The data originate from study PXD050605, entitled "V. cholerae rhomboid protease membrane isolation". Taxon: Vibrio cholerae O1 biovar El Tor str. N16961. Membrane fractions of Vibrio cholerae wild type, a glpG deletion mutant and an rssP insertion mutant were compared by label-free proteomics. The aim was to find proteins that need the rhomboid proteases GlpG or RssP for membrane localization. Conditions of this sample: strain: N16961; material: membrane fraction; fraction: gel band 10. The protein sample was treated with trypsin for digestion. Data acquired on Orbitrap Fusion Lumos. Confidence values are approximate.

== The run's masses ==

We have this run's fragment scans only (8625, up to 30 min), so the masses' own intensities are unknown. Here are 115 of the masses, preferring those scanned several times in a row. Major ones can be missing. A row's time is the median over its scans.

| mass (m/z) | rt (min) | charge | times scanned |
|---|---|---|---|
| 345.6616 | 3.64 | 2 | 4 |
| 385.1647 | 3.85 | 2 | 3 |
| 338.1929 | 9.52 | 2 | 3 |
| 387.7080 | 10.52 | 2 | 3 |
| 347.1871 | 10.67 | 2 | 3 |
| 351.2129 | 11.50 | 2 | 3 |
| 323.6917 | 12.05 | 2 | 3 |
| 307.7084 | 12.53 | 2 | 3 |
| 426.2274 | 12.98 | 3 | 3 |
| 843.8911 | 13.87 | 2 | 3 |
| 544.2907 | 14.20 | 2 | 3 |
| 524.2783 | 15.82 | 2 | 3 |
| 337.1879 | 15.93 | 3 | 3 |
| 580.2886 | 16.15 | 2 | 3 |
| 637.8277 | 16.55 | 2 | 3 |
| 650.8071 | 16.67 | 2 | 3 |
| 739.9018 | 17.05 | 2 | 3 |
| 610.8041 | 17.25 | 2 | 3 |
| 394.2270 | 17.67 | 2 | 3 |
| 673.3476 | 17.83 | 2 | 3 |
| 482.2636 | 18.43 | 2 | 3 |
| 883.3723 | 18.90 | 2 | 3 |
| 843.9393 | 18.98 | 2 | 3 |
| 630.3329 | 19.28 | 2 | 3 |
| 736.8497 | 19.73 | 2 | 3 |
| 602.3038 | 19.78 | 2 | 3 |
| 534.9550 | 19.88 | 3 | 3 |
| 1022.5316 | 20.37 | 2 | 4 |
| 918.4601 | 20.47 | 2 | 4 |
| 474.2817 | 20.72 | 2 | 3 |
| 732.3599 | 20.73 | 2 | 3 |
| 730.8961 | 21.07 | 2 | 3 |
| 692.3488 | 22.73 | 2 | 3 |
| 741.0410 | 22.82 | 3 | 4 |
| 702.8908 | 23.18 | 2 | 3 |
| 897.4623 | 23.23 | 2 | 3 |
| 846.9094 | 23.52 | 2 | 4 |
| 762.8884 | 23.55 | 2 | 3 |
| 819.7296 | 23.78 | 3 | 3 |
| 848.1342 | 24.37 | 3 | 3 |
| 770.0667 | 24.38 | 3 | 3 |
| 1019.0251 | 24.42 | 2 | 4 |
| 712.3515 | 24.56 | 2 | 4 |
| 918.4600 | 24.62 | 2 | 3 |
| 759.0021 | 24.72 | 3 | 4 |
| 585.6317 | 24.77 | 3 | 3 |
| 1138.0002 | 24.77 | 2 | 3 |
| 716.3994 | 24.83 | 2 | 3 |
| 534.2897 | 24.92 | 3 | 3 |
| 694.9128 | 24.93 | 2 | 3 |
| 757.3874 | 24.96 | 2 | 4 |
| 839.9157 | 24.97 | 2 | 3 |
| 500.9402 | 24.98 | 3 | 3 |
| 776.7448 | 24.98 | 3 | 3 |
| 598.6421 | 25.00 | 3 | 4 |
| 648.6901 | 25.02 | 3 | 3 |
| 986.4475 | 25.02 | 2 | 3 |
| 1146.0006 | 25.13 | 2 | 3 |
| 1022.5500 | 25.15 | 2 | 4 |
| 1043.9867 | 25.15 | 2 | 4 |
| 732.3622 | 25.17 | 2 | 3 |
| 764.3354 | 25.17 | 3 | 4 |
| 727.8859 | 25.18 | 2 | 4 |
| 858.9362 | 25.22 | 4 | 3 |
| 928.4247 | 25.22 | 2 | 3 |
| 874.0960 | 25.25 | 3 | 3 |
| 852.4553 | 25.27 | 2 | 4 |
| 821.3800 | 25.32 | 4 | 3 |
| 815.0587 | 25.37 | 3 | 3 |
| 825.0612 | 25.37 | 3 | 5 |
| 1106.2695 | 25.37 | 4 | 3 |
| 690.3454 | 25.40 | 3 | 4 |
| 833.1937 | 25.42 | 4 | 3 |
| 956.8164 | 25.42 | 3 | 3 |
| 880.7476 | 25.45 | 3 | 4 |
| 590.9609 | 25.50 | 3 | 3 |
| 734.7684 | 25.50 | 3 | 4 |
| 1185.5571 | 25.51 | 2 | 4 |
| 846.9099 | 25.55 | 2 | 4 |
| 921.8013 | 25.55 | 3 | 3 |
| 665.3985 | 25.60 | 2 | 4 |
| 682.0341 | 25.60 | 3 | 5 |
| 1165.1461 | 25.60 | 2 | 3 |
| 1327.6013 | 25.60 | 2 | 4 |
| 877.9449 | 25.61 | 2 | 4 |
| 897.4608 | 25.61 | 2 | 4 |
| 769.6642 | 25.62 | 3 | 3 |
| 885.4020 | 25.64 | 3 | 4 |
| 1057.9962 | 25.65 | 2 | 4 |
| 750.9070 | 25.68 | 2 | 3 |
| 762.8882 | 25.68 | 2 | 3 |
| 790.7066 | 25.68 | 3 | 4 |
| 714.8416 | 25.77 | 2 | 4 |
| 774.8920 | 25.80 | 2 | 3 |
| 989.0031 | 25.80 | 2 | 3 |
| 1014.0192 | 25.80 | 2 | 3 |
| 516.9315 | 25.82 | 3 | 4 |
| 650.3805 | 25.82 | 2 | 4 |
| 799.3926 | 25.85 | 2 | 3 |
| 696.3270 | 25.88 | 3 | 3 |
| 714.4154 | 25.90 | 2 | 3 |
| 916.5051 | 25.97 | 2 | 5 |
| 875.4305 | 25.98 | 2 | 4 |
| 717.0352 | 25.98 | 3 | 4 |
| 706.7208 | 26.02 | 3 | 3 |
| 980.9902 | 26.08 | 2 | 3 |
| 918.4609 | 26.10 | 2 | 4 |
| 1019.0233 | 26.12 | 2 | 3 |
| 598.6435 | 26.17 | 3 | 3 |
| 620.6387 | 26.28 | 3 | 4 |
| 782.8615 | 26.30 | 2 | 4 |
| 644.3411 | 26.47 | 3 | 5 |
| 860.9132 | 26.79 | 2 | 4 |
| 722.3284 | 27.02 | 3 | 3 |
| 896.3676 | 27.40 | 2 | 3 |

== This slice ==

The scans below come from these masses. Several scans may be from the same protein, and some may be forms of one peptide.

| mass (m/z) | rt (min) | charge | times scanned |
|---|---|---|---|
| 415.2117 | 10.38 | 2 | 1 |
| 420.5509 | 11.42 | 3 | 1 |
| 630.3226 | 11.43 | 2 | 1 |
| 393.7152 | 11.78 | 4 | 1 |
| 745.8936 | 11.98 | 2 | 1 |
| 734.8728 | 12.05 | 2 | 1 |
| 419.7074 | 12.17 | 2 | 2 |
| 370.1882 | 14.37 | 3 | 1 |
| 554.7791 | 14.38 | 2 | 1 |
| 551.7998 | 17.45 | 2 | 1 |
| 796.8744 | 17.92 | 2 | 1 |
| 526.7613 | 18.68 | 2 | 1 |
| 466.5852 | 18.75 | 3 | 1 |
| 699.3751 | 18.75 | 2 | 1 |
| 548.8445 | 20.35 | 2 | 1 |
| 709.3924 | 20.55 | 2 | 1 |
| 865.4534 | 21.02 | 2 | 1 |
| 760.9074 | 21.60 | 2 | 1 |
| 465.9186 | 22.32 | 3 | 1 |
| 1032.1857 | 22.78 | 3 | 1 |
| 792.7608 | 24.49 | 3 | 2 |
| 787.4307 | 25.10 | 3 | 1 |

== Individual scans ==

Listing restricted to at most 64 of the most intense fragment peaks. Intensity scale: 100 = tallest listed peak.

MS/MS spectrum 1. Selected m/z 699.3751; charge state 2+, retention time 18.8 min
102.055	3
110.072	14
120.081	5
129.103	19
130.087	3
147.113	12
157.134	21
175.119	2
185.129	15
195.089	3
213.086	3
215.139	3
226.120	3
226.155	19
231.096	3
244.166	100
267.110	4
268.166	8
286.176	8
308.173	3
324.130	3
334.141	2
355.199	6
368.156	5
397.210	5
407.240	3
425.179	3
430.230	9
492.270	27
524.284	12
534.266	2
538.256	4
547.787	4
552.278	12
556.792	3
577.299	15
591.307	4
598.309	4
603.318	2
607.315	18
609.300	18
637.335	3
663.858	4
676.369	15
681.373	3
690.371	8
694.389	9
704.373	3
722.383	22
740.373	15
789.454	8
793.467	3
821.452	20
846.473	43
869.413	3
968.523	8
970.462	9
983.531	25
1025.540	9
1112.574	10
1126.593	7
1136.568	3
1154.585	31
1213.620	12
Peak labels: 244.166: y2 | 846.473: y8 | 1154.585: b11 | 492.270: y9^2 | 983.531: y9 | 722.383: b7 | 157.134: a2 | 821.452: b8 | 129.103: y1-H2O | 226.155: y2-H2O | 609.300: b6 | 607.315: y11^2 | 676.369: y6 | 577.299: y5 | 185.129: b2 | 110.072: H immonium | 147.113: y1 | 1213.620: y11 | 552.278: b5 | 524.284: a5 | 1112.574: y10 | 430.230: y4 | 694.389: a7 | 1025.540: b10 | 286.176: b3 | 268.166: b3-H2O | 690.371: prec-H2O^2 | 968.523: b9 | 789.454: y7 | 1126.593: a11 | 355.199: y3-H2O | 120.081: F immonium | 368.156: internal TEH | 397.210: b4-H2O | 663.858: y12^2 | 547.787: y10-H2O^2 | 267.110: internal EH | 598.309: y11-H2O^2 | 1136.568: b11-H2O | 407.240: internal HGIV | 308.173: internal HGI | 425.179: internal TEHG | 231.096: internal TE | 556.792: y10^2 | 102.055: E immonium | 130.087: y1-NH3 | 324.130: internal EHG | 704.373: b7-H2O | 213.086: internal TE-H2O | 195.089: internal HG | 215.139: internal LT | 534.266: b5-H2O | 334.141: internal FGE
Rank 1: ALTEHGIVFGEPK (confidence 0.99)

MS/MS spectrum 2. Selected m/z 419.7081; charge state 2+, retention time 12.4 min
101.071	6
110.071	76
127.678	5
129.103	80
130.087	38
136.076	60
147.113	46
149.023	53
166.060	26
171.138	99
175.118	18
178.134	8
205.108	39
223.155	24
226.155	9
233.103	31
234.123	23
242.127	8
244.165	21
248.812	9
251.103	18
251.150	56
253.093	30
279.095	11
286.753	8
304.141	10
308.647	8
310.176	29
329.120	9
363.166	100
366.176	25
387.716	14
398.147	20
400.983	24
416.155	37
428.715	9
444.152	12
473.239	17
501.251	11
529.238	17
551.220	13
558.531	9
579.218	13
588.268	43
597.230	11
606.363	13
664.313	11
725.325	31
Peak labels: none
Rank 1: no reliable match

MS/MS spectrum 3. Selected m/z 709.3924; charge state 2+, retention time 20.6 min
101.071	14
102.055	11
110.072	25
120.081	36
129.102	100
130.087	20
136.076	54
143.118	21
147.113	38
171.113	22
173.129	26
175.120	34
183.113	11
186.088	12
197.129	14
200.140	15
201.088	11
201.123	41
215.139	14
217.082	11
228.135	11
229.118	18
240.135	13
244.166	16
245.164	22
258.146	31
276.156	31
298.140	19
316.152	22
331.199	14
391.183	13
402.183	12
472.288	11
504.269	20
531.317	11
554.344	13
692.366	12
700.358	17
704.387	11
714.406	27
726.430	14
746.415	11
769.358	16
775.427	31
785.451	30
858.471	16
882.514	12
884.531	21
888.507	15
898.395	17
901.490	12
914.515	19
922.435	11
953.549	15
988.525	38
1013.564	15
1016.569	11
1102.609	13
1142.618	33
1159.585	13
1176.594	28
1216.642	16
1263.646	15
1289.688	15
Peak labels: 129.102: y1-H2O | 147.113: y1 | 1142.618: b10 | 775.427: y7 | 258.146: y2-H2O | 276.156: y2 | 1176.594: y10 | 714.406: b6 | 130.087: y1-NH3 | 504.269: y4 | 914.515: b8 | 888.507: y8 | 1289.688: y11 | 101.071: Q immonium | 1159.585: y10-NH3 | 391.183: y3 | 402.183: internal LC(cam)Q | 704.387: y6 | 1016.569: y9 | 102.055: E immonium
Rank 1: KLC(cam)QLATVLDEK (confidence 0.99)
Probably co-isolated: VTDISEQLSLSPK, charge 2, m/z 708.88; its peaks: 201.123: b2 | 244.166: y2 | 316.152: b3 | 331.199: y3 | 531.317: y5 | 1216.642: y11

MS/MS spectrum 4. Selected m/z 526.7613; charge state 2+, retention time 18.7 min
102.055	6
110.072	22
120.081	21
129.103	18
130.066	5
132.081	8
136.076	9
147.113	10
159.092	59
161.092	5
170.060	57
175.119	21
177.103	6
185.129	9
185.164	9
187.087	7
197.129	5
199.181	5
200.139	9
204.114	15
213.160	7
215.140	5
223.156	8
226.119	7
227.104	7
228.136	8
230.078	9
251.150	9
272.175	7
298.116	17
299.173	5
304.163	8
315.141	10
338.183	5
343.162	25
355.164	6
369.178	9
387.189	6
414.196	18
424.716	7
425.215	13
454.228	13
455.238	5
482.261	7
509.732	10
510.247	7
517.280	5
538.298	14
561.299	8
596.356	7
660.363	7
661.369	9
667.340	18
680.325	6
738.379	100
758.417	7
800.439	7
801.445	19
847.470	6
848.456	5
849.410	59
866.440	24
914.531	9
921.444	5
Peak labels: 738.379: y6 | 849.410: y7-NH3 | 159.092: W immonium | 866.440: y7 | 175.119: y1 | 667.340: y5 | 298.116: b2-NH3 | 538.298: y4 | 425.215: y3 | 136.076: Y immonium | 424.716: y7-H2O^2 | 102.055: E immonium | 338.183: y2
Rank 1: WQAELSYR (confidence 0.99)

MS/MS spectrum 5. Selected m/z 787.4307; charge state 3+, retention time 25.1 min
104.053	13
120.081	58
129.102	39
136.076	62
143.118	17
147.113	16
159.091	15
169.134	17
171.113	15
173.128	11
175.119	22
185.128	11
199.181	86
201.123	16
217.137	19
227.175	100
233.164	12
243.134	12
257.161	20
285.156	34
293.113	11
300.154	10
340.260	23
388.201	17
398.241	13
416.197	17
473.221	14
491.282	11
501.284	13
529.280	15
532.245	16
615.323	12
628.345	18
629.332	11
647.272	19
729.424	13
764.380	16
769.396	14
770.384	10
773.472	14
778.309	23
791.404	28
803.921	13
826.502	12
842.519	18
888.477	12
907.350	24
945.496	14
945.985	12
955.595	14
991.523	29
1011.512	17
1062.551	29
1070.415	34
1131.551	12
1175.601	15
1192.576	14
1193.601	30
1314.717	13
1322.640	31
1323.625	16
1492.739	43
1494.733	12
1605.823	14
Peak labels: 227.175: b2 | 199.181: a2 | 136.076: Y immonium | 1492.739: y14 | 129.102: y1-H2O | 285.156: internal GGGI | 1322.640: y12 | 1193.601: y11 | 1062.551: y10 | 991.523: y9 | 791.404: y7 | 340.260: b3 | 628.345: y6 | 143.118: internal GI-CO | 147.113: y1 | 201.123: internal TV | 171.113: internal GI | 1175.601: y11-H2O | 945.496: y19^2 | 1605.823: y15 | 104.053: M immonium | 243.134: internal LE | 888.477: y17^2 | 173.128: internal TV-CO | 491.282: y5 | 300.154: internal GLE
Rank 1: LLIMGGGIIGLEMATVYHSLGSK (confidence 0.99)

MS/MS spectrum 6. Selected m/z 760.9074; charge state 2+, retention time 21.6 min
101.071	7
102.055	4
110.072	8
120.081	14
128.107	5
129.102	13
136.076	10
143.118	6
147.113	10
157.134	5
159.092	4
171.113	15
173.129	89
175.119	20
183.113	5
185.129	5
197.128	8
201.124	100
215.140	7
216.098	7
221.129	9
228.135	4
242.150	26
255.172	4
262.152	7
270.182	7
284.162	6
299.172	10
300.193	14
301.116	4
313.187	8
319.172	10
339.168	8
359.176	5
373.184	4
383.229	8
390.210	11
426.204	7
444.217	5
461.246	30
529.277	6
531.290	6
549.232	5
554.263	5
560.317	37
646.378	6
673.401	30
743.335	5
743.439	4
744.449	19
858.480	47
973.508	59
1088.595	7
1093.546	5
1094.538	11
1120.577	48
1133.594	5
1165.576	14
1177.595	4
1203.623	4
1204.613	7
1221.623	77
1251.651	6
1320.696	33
Peak labels: 201.124: b2 | 173.129: a2 | 1221.623: y12 | 973.508: y10 | 1120.577: y11 | 858.480: y9 | 560.317: y6 | 1320.696: y13 | 673.401: y7 | 461.246: y5 | 242.150: internal VAA | 175.119: y1 | 171.113: internal VA | 300.193: b3 | 120.081: F immonium | 390.210: y4 | 299.172: internal NAI | 319.172: y3 | 383.229: b4-H2O | 216.098: internal AGS | 262.152: y2 | 143.118: internal VA-CO | 444.217: y5-NH3 | 183.113: b2-H2O | 157.134: internal AI-CO | 185.129: internal AI | 373.184: y4-NH3 | 1203.623: y12-H2O | 301.116: internal DNA
Rank 1: TVVTFDNAIVAAGSR (confidence 0.99)

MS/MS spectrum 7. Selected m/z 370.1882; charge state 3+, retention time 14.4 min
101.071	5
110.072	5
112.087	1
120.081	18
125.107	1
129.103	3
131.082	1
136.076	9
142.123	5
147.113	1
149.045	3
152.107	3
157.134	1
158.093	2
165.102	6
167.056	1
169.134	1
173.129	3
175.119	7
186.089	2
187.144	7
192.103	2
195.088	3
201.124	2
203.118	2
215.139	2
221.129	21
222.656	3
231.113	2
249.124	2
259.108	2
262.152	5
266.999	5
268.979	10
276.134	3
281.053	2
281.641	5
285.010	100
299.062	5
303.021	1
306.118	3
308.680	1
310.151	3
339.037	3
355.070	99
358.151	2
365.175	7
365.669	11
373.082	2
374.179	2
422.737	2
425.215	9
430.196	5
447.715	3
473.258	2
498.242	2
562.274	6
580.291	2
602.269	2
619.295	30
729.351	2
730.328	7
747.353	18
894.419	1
Peak labels: 619.295: y5 | 120.081: F immonium | 747.353: y6 | 365.669: y6-NH3^2 | 425.215: y3 | 136.076: Y immonium | 175.119: y1 | 730.328: y6-NH3 | 187.144: a2 | 365.175: y6-H2O^2 | 562.274: y4 | 110.072: H immonium | 262.152: y2 | 281.641: y4^2 | 101.071: Q immonium | 447.715: y7^2 | 310.151: y5^2 | 215.139: b2 | 729.351: y6-H2O | 374.179: y6^2 | 158.093: y1-NH3 | 358.151: internal GHY | 602.269: y5-NH3 | 498.242: y8^2 | 894.419: y7 | 112.087: R-NH3 immonium
Rank 1: LTFQGHYSR (confidence 0.99)

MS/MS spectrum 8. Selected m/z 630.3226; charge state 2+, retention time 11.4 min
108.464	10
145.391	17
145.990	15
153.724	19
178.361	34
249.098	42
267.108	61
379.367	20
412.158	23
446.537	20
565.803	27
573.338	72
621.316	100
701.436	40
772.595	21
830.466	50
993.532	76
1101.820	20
Peak labels: 621.316: prec-H2O^2 | 993.532: y8 | 573.338: y5 | 267.108: b2 | 830.466: y7 | 249.098: b2-H2O | 701.436: y6 | 565.803: y9^2 | 412.158: b3-H2O
Rank 1: EHYEKPTTVR (confidence 0.99)

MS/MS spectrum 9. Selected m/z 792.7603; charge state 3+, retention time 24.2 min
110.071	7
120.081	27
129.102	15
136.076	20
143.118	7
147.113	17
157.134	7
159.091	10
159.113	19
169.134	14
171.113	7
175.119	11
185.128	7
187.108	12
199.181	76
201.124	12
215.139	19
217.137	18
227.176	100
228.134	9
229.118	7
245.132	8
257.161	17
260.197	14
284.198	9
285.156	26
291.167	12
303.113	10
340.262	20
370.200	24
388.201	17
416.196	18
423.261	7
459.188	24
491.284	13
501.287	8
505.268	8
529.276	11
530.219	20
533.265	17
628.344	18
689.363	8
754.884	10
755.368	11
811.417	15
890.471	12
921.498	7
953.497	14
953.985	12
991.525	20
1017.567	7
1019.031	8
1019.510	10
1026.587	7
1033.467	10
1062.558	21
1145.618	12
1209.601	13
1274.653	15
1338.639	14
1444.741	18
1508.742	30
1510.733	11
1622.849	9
Against scan 5, this peptide measures about 15.99 Da heavier. The peaks in common include that scan's b2, b3, y1, y5, y6, y9 and y10. Moved by the same mass, divided by the ion's charge: scan 5's y11 to 1209.601, y12 to 1338.639, y14 to 1508.742, y19^2 to 953.497.
Peak labels: 227.176: b2 | 199.181: a2 | 1508.742: y14 | 285.156: internal GGGI | 1062.558: y10 | 136.076: Y immonium | 991.525: y9 | 340.262: b3 | 628.344: y6 | 1444.741: y14-CH4SO | 217.137: internal IM-CO | 147.113: y1 | 129.102: y1-H2O | 811.417: y15^2 | 953.497: y19^2 | 1338.639: y12 | 491.284: y5 | 1209.601: y11 | 291.167: y3 | 890.471: y8 | 201.124: internal TV | 303.113: internal MGGG | 754.884: y14^2 | 284.198: internal GII | 228.134: internal GGI | 245.132: internal IM | 1019.031: y20^2 | 921.498: y19-CH4SO^2 | 143.118: internal GI-CO | 171.113: internal GI | 110.071: H immonium
Rank 1: LLIMGGGIIGLEM(ox)ATVYHSLGSK (confidence 0.99)

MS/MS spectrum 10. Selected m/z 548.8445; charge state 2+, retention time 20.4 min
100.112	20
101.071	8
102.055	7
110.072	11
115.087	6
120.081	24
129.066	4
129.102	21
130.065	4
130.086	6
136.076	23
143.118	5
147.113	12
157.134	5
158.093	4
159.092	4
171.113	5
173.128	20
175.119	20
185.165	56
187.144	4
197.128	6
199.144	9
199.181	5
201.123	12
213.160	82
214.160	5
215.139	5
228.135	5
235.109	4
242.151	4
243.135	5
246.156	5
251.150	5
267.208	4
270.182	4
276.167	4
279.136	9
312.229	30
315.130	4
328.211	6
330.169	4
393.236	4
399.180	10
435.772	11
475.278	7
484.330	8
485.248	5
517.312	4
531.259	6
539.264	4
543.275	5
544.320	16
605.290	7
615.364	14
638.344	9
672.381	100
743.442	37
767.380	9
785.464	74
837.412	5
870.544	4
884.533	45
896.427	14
Peak labels: 672.381: y7 | 213.160: b2 | 785.464: y8 | 185.165: a2 | 884.533: y9 | 312.229: b3 | 175.119: y1 | 544.320: y5 | 615.364: y6 | 101.071: Q immonium | 171.113: internal LG | 143.118: internal LG-CO | 246.156: y2 | 270.182: internal VLG | 242.151: internal QL | 393.236: y8^2 | 158.093: y1-NH3 | 129.066: internal GA
Rank 1: VLVLGAGQLAR (confidence 0.99)

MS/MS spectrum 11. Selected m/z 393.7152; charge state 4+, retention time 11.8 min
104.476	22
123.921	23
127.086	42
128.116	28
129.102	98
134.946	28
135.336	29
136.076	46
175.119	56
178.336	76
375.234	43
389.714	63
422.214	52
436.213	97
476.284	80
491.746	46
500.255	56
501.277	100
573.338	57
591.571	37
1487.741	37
Peak labels: 436.213: b6^2 | 476.284: y4 | 573.338: y5 | 500.255: b7^2 | 175.119: y1 | 491.746: b7-NH3^2 | 136.076: Y immonium | 375.234: y3
Rank 1: RREHYEKPTTVR (confidence 0.90)

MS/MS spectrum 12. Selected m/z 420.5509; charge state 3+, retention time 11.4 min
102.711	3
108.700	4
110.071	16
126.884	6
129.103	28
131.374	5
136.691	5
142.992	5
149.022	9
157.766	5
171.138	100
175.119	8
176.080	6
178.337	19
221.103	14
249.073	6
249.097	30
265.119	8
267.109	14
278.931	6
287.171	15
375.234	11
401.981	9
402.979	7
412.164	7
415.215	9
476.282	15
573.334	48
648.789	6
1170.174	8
Relative to scan 11, the neutral mass is about 312.20 Da lighter. The peaks in common include scan 11's y1, y3, y4 and y5.
Peak labels: 573.334: y5 | 249.097: b2-H2O | 110.071: H immonium | 287.171: y5^2 | 476.282: y4 | 267.109: b2 | 375.234: y3 | 175.119: y1 | 412.164: b3-H2O
Rank 1: EHYEKPTTVR (confidence 0.99)

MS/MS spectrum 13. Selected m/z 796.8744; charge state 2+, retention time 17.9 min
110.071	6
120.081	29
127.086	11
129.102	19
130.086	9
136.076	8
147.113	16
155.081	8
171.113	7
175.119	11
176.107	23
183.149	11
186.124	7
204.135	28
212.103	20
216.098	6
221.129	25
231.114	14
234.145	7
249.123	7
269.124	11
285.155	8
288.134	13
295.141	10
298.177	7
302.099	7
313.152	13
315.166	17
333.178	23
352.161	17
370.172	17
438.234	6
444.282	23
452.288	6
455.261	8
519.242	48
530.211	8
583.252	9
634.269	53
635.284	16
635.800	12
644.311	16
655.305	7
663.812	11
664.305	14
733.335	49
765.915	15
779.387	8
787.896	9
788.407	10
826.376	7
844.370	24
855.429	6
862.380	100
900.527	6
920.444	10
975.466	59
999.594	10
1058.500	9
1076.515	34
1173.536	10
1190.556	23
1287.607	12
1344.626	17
Peak labels: 862.380: y8 | 975.466: y9 | 634.269: y6 | 733.335: y7 | 519.242: y5 | 1076.515: y10 | 120.081: F immonium | 204.135: y2 | 221.129: a2 | 844.370: y8-H2O | 1190.556: y11 | 333.178: y3 | 212.103: internal PN | 129.102: y1-H2O | 370.172: internal TGPN | 1344.626: y13 | 315.166: y3-H2O | 644.311: y12^2 | 147.113: y1 | 664.305: y13-NH3^2 | 231.114: b2-H2O | 313.152: internal PNT | 288.134: b3-H2O | 1287.607: y12 | 635.800: y12-NH3^2 | 127.086: internal GP-CO | 269.124: internal GPN | 663.812: y13-H2O^2 | 1173.536: y11-NH3 | 295.141: internal PNT-H2O | 1058.500: y10-H2O | 130.086: y1-NH3 | 155.081: internal GP | 249.123: b2 | 186.124: y2-H2O | 302.099: internal DGE | 216.098: internal NT
Rank 1: FTGPNTIEVDGEEGK (confidence 0.99)

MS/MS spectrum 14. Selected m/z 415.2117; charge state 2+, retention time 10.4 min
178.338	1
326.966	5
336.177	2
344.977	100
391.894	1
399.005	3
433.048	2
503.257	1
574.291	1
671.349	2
Peak labels: 671.349: y6 | 336.177: y6^2 | 574.291: y5 | 503.257: y4
Rank 1: SAPAQAER (confidence 0.90)

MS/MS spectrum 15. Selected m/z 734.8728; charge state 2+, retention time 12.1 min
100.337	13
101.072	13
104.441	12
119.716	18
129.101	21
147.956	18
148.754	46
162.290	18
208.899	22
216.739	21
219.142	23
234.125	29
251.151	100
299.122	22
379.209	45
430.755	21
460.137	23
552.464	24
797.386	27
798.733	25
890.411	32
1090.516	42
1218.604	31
Peak labels: 251.151: b2 | 379.209: b3 | 1090.516: y9 | 890.411: y7 | 1218.604: y10 | 129.101: y1-H2O | 101.072: Q immonium
Rank 1: LHQSLTEEQQQK (confidence 0.90)

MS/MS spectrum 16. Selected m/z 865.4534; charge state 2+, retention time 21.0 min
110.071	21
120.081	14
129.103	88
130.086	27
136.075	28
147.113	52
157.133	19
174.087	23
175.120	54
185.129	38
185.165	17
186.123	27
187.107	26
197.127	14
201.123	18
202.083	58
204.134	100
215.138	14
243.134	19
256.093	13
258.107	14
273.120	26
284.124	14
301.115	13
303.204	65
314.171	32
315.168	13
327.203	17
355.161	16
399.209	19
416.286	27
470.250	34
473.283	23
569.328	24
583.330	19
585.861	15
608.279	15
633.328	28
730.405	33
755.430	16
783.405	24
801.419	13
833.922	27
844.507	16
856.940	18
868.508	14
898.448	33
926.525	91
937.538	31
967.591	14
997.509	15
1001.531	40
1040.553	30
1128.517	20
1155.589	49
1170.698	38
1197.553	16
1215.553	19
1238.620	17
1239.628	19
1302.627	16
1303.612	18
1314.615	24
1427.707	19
Peak labels: 204.134: y2 | 129.103: y1-H2O | 303.204: y3 | 202.083: b2 | 147.113: y1 | 1170.698: y11 | 416.286: y4 | 130.086: y1-NH3 | 186.123: y2-H2O | 273.120: b3 | 187.107: y2-NH3 | 569.328: internal PTKLE | 783.405: b16-H2O^2 | 1314.615: b13 | 174.087: a2 | 1128.517: b11 | 1427.707: b14 | 1215.553: b12 | 856.940: prec-NH3^2 | 327.203: internal PTK | 1197.553: b12-H2O | 844.507: y8 | 608.279: b12^2 | 585.861: y11^2 | 256.093: b3-NH3
Rank 1: NSAGDDPTKLESVLVGK (confidence 0.99)

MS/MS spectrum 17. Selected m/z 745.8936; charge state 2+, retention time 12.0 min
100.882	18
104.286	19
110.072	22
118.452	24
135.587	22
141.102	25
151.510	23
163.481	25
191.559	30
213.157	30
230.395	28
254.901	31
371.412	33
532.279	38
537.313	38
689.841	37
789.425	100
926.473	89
Peak labels: 789.425: y8 | 926.473: y9 | 532.279: y10^2 | 213.157: b2 | 110.072: H immonium
Rank 1: IVSQHHGAVSVSNR (confidence 0.90)

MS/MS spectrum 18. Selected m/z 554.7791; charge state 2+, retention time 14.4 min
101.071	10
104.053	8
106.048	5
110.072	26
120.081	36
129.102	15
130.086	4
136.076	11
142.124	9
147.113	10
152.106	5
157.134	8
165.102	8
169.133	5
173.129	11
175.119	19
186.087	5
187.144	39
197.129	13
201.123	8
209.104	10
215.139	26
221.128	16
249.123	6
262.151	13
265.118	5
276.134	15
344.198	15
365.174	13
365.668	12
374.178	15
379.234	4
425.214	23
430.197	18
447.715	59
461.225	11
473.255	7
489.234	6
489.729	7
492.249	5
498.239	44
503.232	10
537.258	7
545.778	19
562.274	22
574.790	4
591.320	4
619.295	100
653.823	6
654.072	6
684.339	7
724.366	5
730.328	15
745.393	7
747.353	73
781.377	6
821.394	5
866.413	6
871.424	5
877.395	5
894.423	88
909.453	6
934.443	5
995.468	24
Same neutral mass as scan 7, in a different charge state and at about the same time. The peaks in common include scan 7's y3, y4, y5, y6, y6^2, y7, y7^2 and y8^2.
Peak labels: 619.295: y5 | 894.423: y7 | 747.353: y6 | 447.715: y7^2 | 498.239: y8^2 | 187.144: a2 | 120.081: F immonium | 110.072: H immonium | 215.139: b2 | 995.468: y8 | 425.214: y3 | 562.274: y4 | 175.119: y1 | 545.778: prec-H2O^2 | 221.128: internal TF-CO | 344.198: b3-H2O | 374.178: y6^2 | 276.134: internal FQ | 730.328: y6-NH3 | 262.151: y2 | 197.129: b2-H2O | 365.174: y6-H2O^2 | 365.668: y6-NH3^2 | 136.076: Y immonium | 101.071: Q immonium | 489.729: y8-NH3^2 | 489.234: y8-H2O^2 | 249.123: internal TF | 877.395: y7-NH3 | 186.087: internal QG | 934.443: b8
Rank 1: LTFQGHYSR (confidence 0.99)

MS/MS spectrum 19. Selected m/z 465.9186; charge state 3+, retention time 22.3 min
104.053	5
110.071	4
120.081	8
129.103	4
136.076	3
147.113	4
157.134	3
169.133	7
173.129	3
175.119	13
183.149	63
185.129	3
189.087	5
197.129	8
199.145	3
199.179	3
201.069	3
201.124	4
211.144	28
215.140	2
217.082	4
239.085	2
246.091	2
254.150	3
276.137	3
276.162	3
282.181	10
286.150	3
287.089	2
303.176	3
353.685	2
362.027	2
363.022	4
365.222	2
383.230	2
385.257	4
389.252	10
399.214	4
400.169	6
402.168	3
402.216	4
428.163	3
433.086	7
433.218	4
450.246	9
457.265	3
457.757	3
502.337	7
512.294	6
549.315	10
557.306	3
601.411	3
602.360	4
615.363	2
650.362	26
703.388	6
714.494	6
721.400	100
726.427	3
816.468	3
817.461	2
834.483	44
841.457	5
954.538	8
Peak labels: 175.119: y1 | 954.538: y8 | 512.294: y4 | 841.457: y7 | 104.053: M immonium | 399.214: y3 | 110.071: H immonium | 726.427: y6 | 246.091: b2
Rank 1: MNPVIDTILSHR (confidence 0.90)

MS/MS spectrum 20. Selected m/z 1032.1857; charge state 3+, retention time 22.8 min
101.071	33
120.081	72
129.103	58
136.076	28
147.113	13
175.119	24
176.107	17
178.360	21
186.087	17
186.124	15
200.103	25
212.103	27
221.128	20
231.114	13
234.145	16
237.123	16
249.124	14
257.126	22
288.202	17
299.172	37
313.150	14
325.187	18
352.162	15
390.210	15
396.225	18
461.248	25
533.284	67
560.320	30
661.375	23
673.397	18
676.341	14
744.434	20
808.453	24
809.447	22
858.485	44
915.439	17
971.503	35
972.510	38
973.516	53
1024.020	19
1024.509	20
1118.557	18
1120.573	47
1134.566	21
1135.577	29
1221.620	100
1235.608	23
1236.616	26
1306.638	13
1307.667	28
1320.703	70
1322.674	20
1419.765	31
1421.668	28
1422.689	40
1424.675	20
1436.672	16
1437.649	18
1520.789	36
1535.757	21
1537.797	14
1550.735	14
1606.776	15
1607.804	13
Relative to scan 6, this peptide measures about 1573.74 Da heavier. Recurring here: scan 6's y5, y6, y7, y9, y10, y11, y12 and y13.
Peak labels: 1221.620: y12 | 120.081: F immonium | 1320.703: y13 | 973.516: y10 | 1120.573: y11 | 858.485: y9 | 299.172: internal NAI | 1520.789: y15 | 1419.765: y14 | 560.320: y6 | 200.103: internal AAG | 461.248: y5 | 175.119: y1 | 221.128: a2 | 744.434: y8 | 673.397: y7 | 390.210: y4 | 313.150: internal PNT | 249.124: b2 | 231.114: b2-H2O
Rank 1: FTGPNTIEVDGEEGKTVVTFDNAIVAAGSR (confidence 0.90)

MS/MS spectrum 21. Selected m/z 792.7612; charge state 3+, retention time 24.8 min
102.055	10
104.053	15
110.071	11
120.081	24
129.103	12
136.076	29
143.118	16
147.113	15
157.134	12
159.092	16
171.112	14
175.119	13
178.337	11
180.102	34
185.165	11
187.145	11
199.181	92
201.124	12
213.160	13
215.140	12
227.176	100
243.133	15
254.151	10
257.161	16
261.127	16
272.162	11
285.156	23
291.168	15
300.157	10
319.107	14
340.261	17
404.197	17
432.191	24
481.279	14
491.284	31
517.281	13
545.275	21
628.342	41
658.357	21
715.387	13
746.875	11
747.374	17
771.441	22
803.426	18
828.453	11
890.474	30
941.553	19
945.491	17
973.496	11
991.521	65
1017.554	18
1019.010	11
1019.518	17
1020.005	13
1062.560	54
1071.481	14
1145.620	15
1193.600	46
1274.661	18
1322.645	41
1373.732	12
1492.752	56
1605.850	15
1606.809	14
Same precursor as scan 9. A modification may sit on another residue here, which would move the fragments between the two sites. Shared peaks include scan 9's y1, y3, y5, y6, y8, y9, y10 and y20^2.
Peak labels: 227.176: b2 | 199.181: a2 | 991.521: y9 | 1492.752: y14 | 1062.560: y10 | 1193.600: y11 | 628.342: y6 | 1322.645: y12 | 491.284: y5 | 890.474: y8 | 136.076: Y immonium | 285.156: internal GGGI | 771.441: b8 | 658.357: b7 | 941.553: b10 | 803.426: y15^2 | 340.261: b3 | 945.491: y19^2 | 1019.518: y20^2 M+1 | 747.374: y14^2 M+1 | 261.127: internal IM(ox) | 143.118: internal GI-CO | 291.168: y3 | 104.053: M immonium | 147.113: y1 | 243.133: internal LE | 1605.850: y15 | 319.107: internal M(ox)GGG | 171.112: internal GI | 129.103: y1-H2O | 215.140: internal LE-CO | 201.124: internal TV | 272.162: internal ATV | 1019.010: y20^2 | 110.071: H immonium | 746.875: y14^2 | 254.151: internal ATV-H2O | 102.055: E immonium | 300.157: internal GLE
Rank 1: LLIM(ox)GGGIIGLEMATVYHSLGSK (confidence 0.99)

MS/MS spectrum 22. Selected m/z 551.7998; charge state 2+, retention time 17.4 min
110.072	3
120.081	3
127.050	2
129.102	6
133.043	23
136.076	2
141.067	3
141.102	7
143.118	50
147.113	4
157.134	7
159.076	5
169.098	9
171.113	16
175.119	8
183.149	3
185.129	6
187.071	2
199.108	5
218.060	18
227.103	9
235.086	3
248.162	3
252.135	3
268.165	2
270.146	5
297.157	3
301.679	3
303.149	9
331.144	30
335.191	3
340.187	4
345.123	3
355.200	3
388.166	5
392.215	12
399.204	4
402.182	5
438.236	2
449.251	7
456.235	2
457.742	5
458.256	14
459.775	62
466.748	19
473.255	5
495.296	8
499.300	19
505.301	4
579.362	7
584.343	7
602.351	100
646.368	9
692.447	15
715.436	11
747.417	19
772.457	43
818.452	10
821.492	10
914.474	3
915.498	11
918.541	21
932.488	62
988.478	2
Peak labels: 602.351: y6 | 932.488: y9 | 143.118: a2 | 772.457: y8 | 331.144: b3 | 133.043: C(cam) immonium | 466.748: y9^2 | 218.060: internal C(cam)G | 171.113: b2 | 392.215: y4 | 715.436: y7 | 303.149: a3 | 584.343: y6-H2O | 129.102: y1-H2O | 388.166: b4 | 457.742: y9-H2O^2 | 505.301: y5 | 147.113: y1 | 335.191: y3 | 301.679: y6^2 | 914.474: y9-H2O | 355.200: internal PLGS | 248.162: y2 | 268.165: internal GLP
Rank 1: AVC(cam)GLPLGSTK (confidence 0.99)
Probably co-isolated: GEPATFPLNR, charge 2, m/z 551.29; its peaks: 175.119: y1 | 187.071: b2 | 499.300: y4 | 646.368: y5 | 747.417: y6 | 818.452: y7

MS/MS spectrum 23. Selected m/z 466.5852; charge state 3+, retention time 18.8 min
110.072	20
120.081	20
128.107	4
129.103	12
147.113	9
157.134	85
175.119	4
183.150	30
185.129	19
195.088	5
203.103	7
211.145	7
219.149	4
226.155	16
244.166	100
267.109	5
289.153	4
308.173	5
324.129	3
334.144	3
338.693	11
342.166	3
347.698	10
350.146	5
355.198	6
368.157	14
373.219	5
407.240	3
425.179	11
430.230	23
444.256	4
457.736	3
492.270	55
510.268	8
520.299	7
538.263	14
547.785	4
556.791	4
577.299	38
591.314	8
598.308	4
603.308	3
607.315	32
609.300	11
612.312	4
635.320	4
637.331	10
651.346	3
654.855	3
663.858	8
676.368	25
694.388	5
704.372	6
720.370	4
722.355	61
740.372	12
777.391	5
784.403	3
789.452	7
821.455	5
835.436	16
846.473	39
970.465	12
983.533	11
The same neutral mass as scan 1, in a different charge state and at about the same time. Shared peaks include that scan's y6, y7, y8, y9, y9^2, y10^2, y11^2 and y12^2.
Peak labels: 244.166: y2 | 157.134: a2 | 492.270: y9^2 | 846.473: y8 | 577.299: y5 | 607.315: y11^2 | 676.368: y6 | 430.230: y4 | 110.072: H immonium | 120.081: F immonium | 185.129: b2 | 226.155: y2-H2O | 368.157: internal TEH | 129.103: y1-H2O | 609.300: b6 | 425.179: internal TEHG | 983.533: y9 | 147.113: y1 | 663.858: y12^2 | 789.452: y7 | 704.372: b7-H2O | 355.198: y3-H2O | 195.088: internal HG | 821.455: b8 | 308.173: internal HGI | 350.146: internal TEH-H2O | 267.109: internal EH | 556.791: y10^2 | 598.308: y11-H2O^2 | 289.153: y5^2 | 547.785: y10-H2O^2 | 654.855: y12-H2O^2 | 324.129: internal EHG | 407.240: internal HGIV
Rank 1: ALTEHGIVFGEPK (confidence 0.99)

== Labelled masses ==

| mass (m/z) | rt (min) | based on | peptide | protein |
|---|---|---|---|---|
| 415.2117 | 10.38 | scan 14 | SAPAQAER | lpd |
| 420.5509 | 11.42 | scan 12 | EHYEKPTTVR | rpsU |
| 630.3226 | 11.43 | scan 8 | EHYEKPTTVR | rpsU |
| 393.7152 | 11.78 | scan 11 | RREHYEKPTTVR | rpsU |
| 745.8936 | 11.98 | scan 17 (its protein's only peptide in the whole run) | IVSQHHGAVSVSNR | Sensor histidine kinase EnvZ (Q9KNL9) (rests on one peptide) |
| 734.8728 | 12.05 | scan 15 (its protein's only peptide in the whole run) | LHQSLTEEQQQK | DUF3549 domain-containing protein (Q9KTL6) (rests on one peptide) |
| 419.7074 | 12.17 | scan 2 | unknown | - |
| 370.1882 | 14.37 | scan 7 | LTFQGHYSR | Replicative DNA helicase (Q9KUY7) |
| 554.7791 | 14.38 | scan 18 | LTFQGHYSR | Replicative DNA helicase (Q9KUY7) |
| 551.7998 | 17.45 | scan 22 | AVC(cam)GLPLGSTK | purK |
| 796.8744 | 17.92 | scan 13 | FTGPNTIEVDGEEGK | lpd |
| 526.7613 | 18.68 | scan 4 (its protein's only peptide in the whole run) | WQAELSYR | DUF3187 family protein (Q9KSP9) (rests on one peptide) |
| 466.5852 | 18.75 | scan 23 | ALTEHGIVFGEPK | lpd |
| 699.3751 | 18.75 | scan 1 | ALTEHGIVFGEPK | lpd |
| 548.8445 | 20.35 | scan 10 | VLVLGAGQLAR | purK |
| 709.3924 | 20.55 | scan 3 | KLC(cam)QLATVLDEK | purK |
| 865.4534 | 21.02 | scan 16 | NSAGDDPTKLESVLVGK | dsbE |
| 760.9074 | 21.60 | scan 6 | TVVTFDNAIVAAGSR | lpd |
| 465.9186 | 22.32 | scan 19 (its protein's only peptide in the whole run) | MNPVIDTILSHR | NADPH-flavin oxidoreductase (Q9KU15) (rests on one peptide) |
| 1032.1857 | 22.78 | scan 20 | FTGPNTIEVDGEEGKTVVTFDNAIVAAGSR | lpd |
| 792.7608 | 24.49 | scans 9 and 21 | LLIMGGGIIGLEM(ox)ATVYHSLGSK | lpd |
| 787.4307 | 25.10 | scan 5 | LLIMGGGIIGLEMATVYHSLGSK | lpd |

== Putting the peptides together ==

- Scans 1, 5, 6, 9, 13, 14, 20, 21 and 23: 6 peptides of Dihydrolipoyl dehydrogenase (lpd, Q9KPF6). These scans cover residues 68-80, 119-148, 178-200 and 256-263 of its 475 residues.
- Scans 3, 10 and 22: 3 peptides of N5-carboxyaminoimidazole ribonucleotide synthase (purK, Q9KVT8). These scans cover residues 3-13, 285-295 and 352-363 of its 377 residues.
- Scans 8, 11 and 12: 2 peptides of Small ribosomal subunit protein bS21 (rpsU, P66532). These scans cover residues 34-45 of its 71 residues.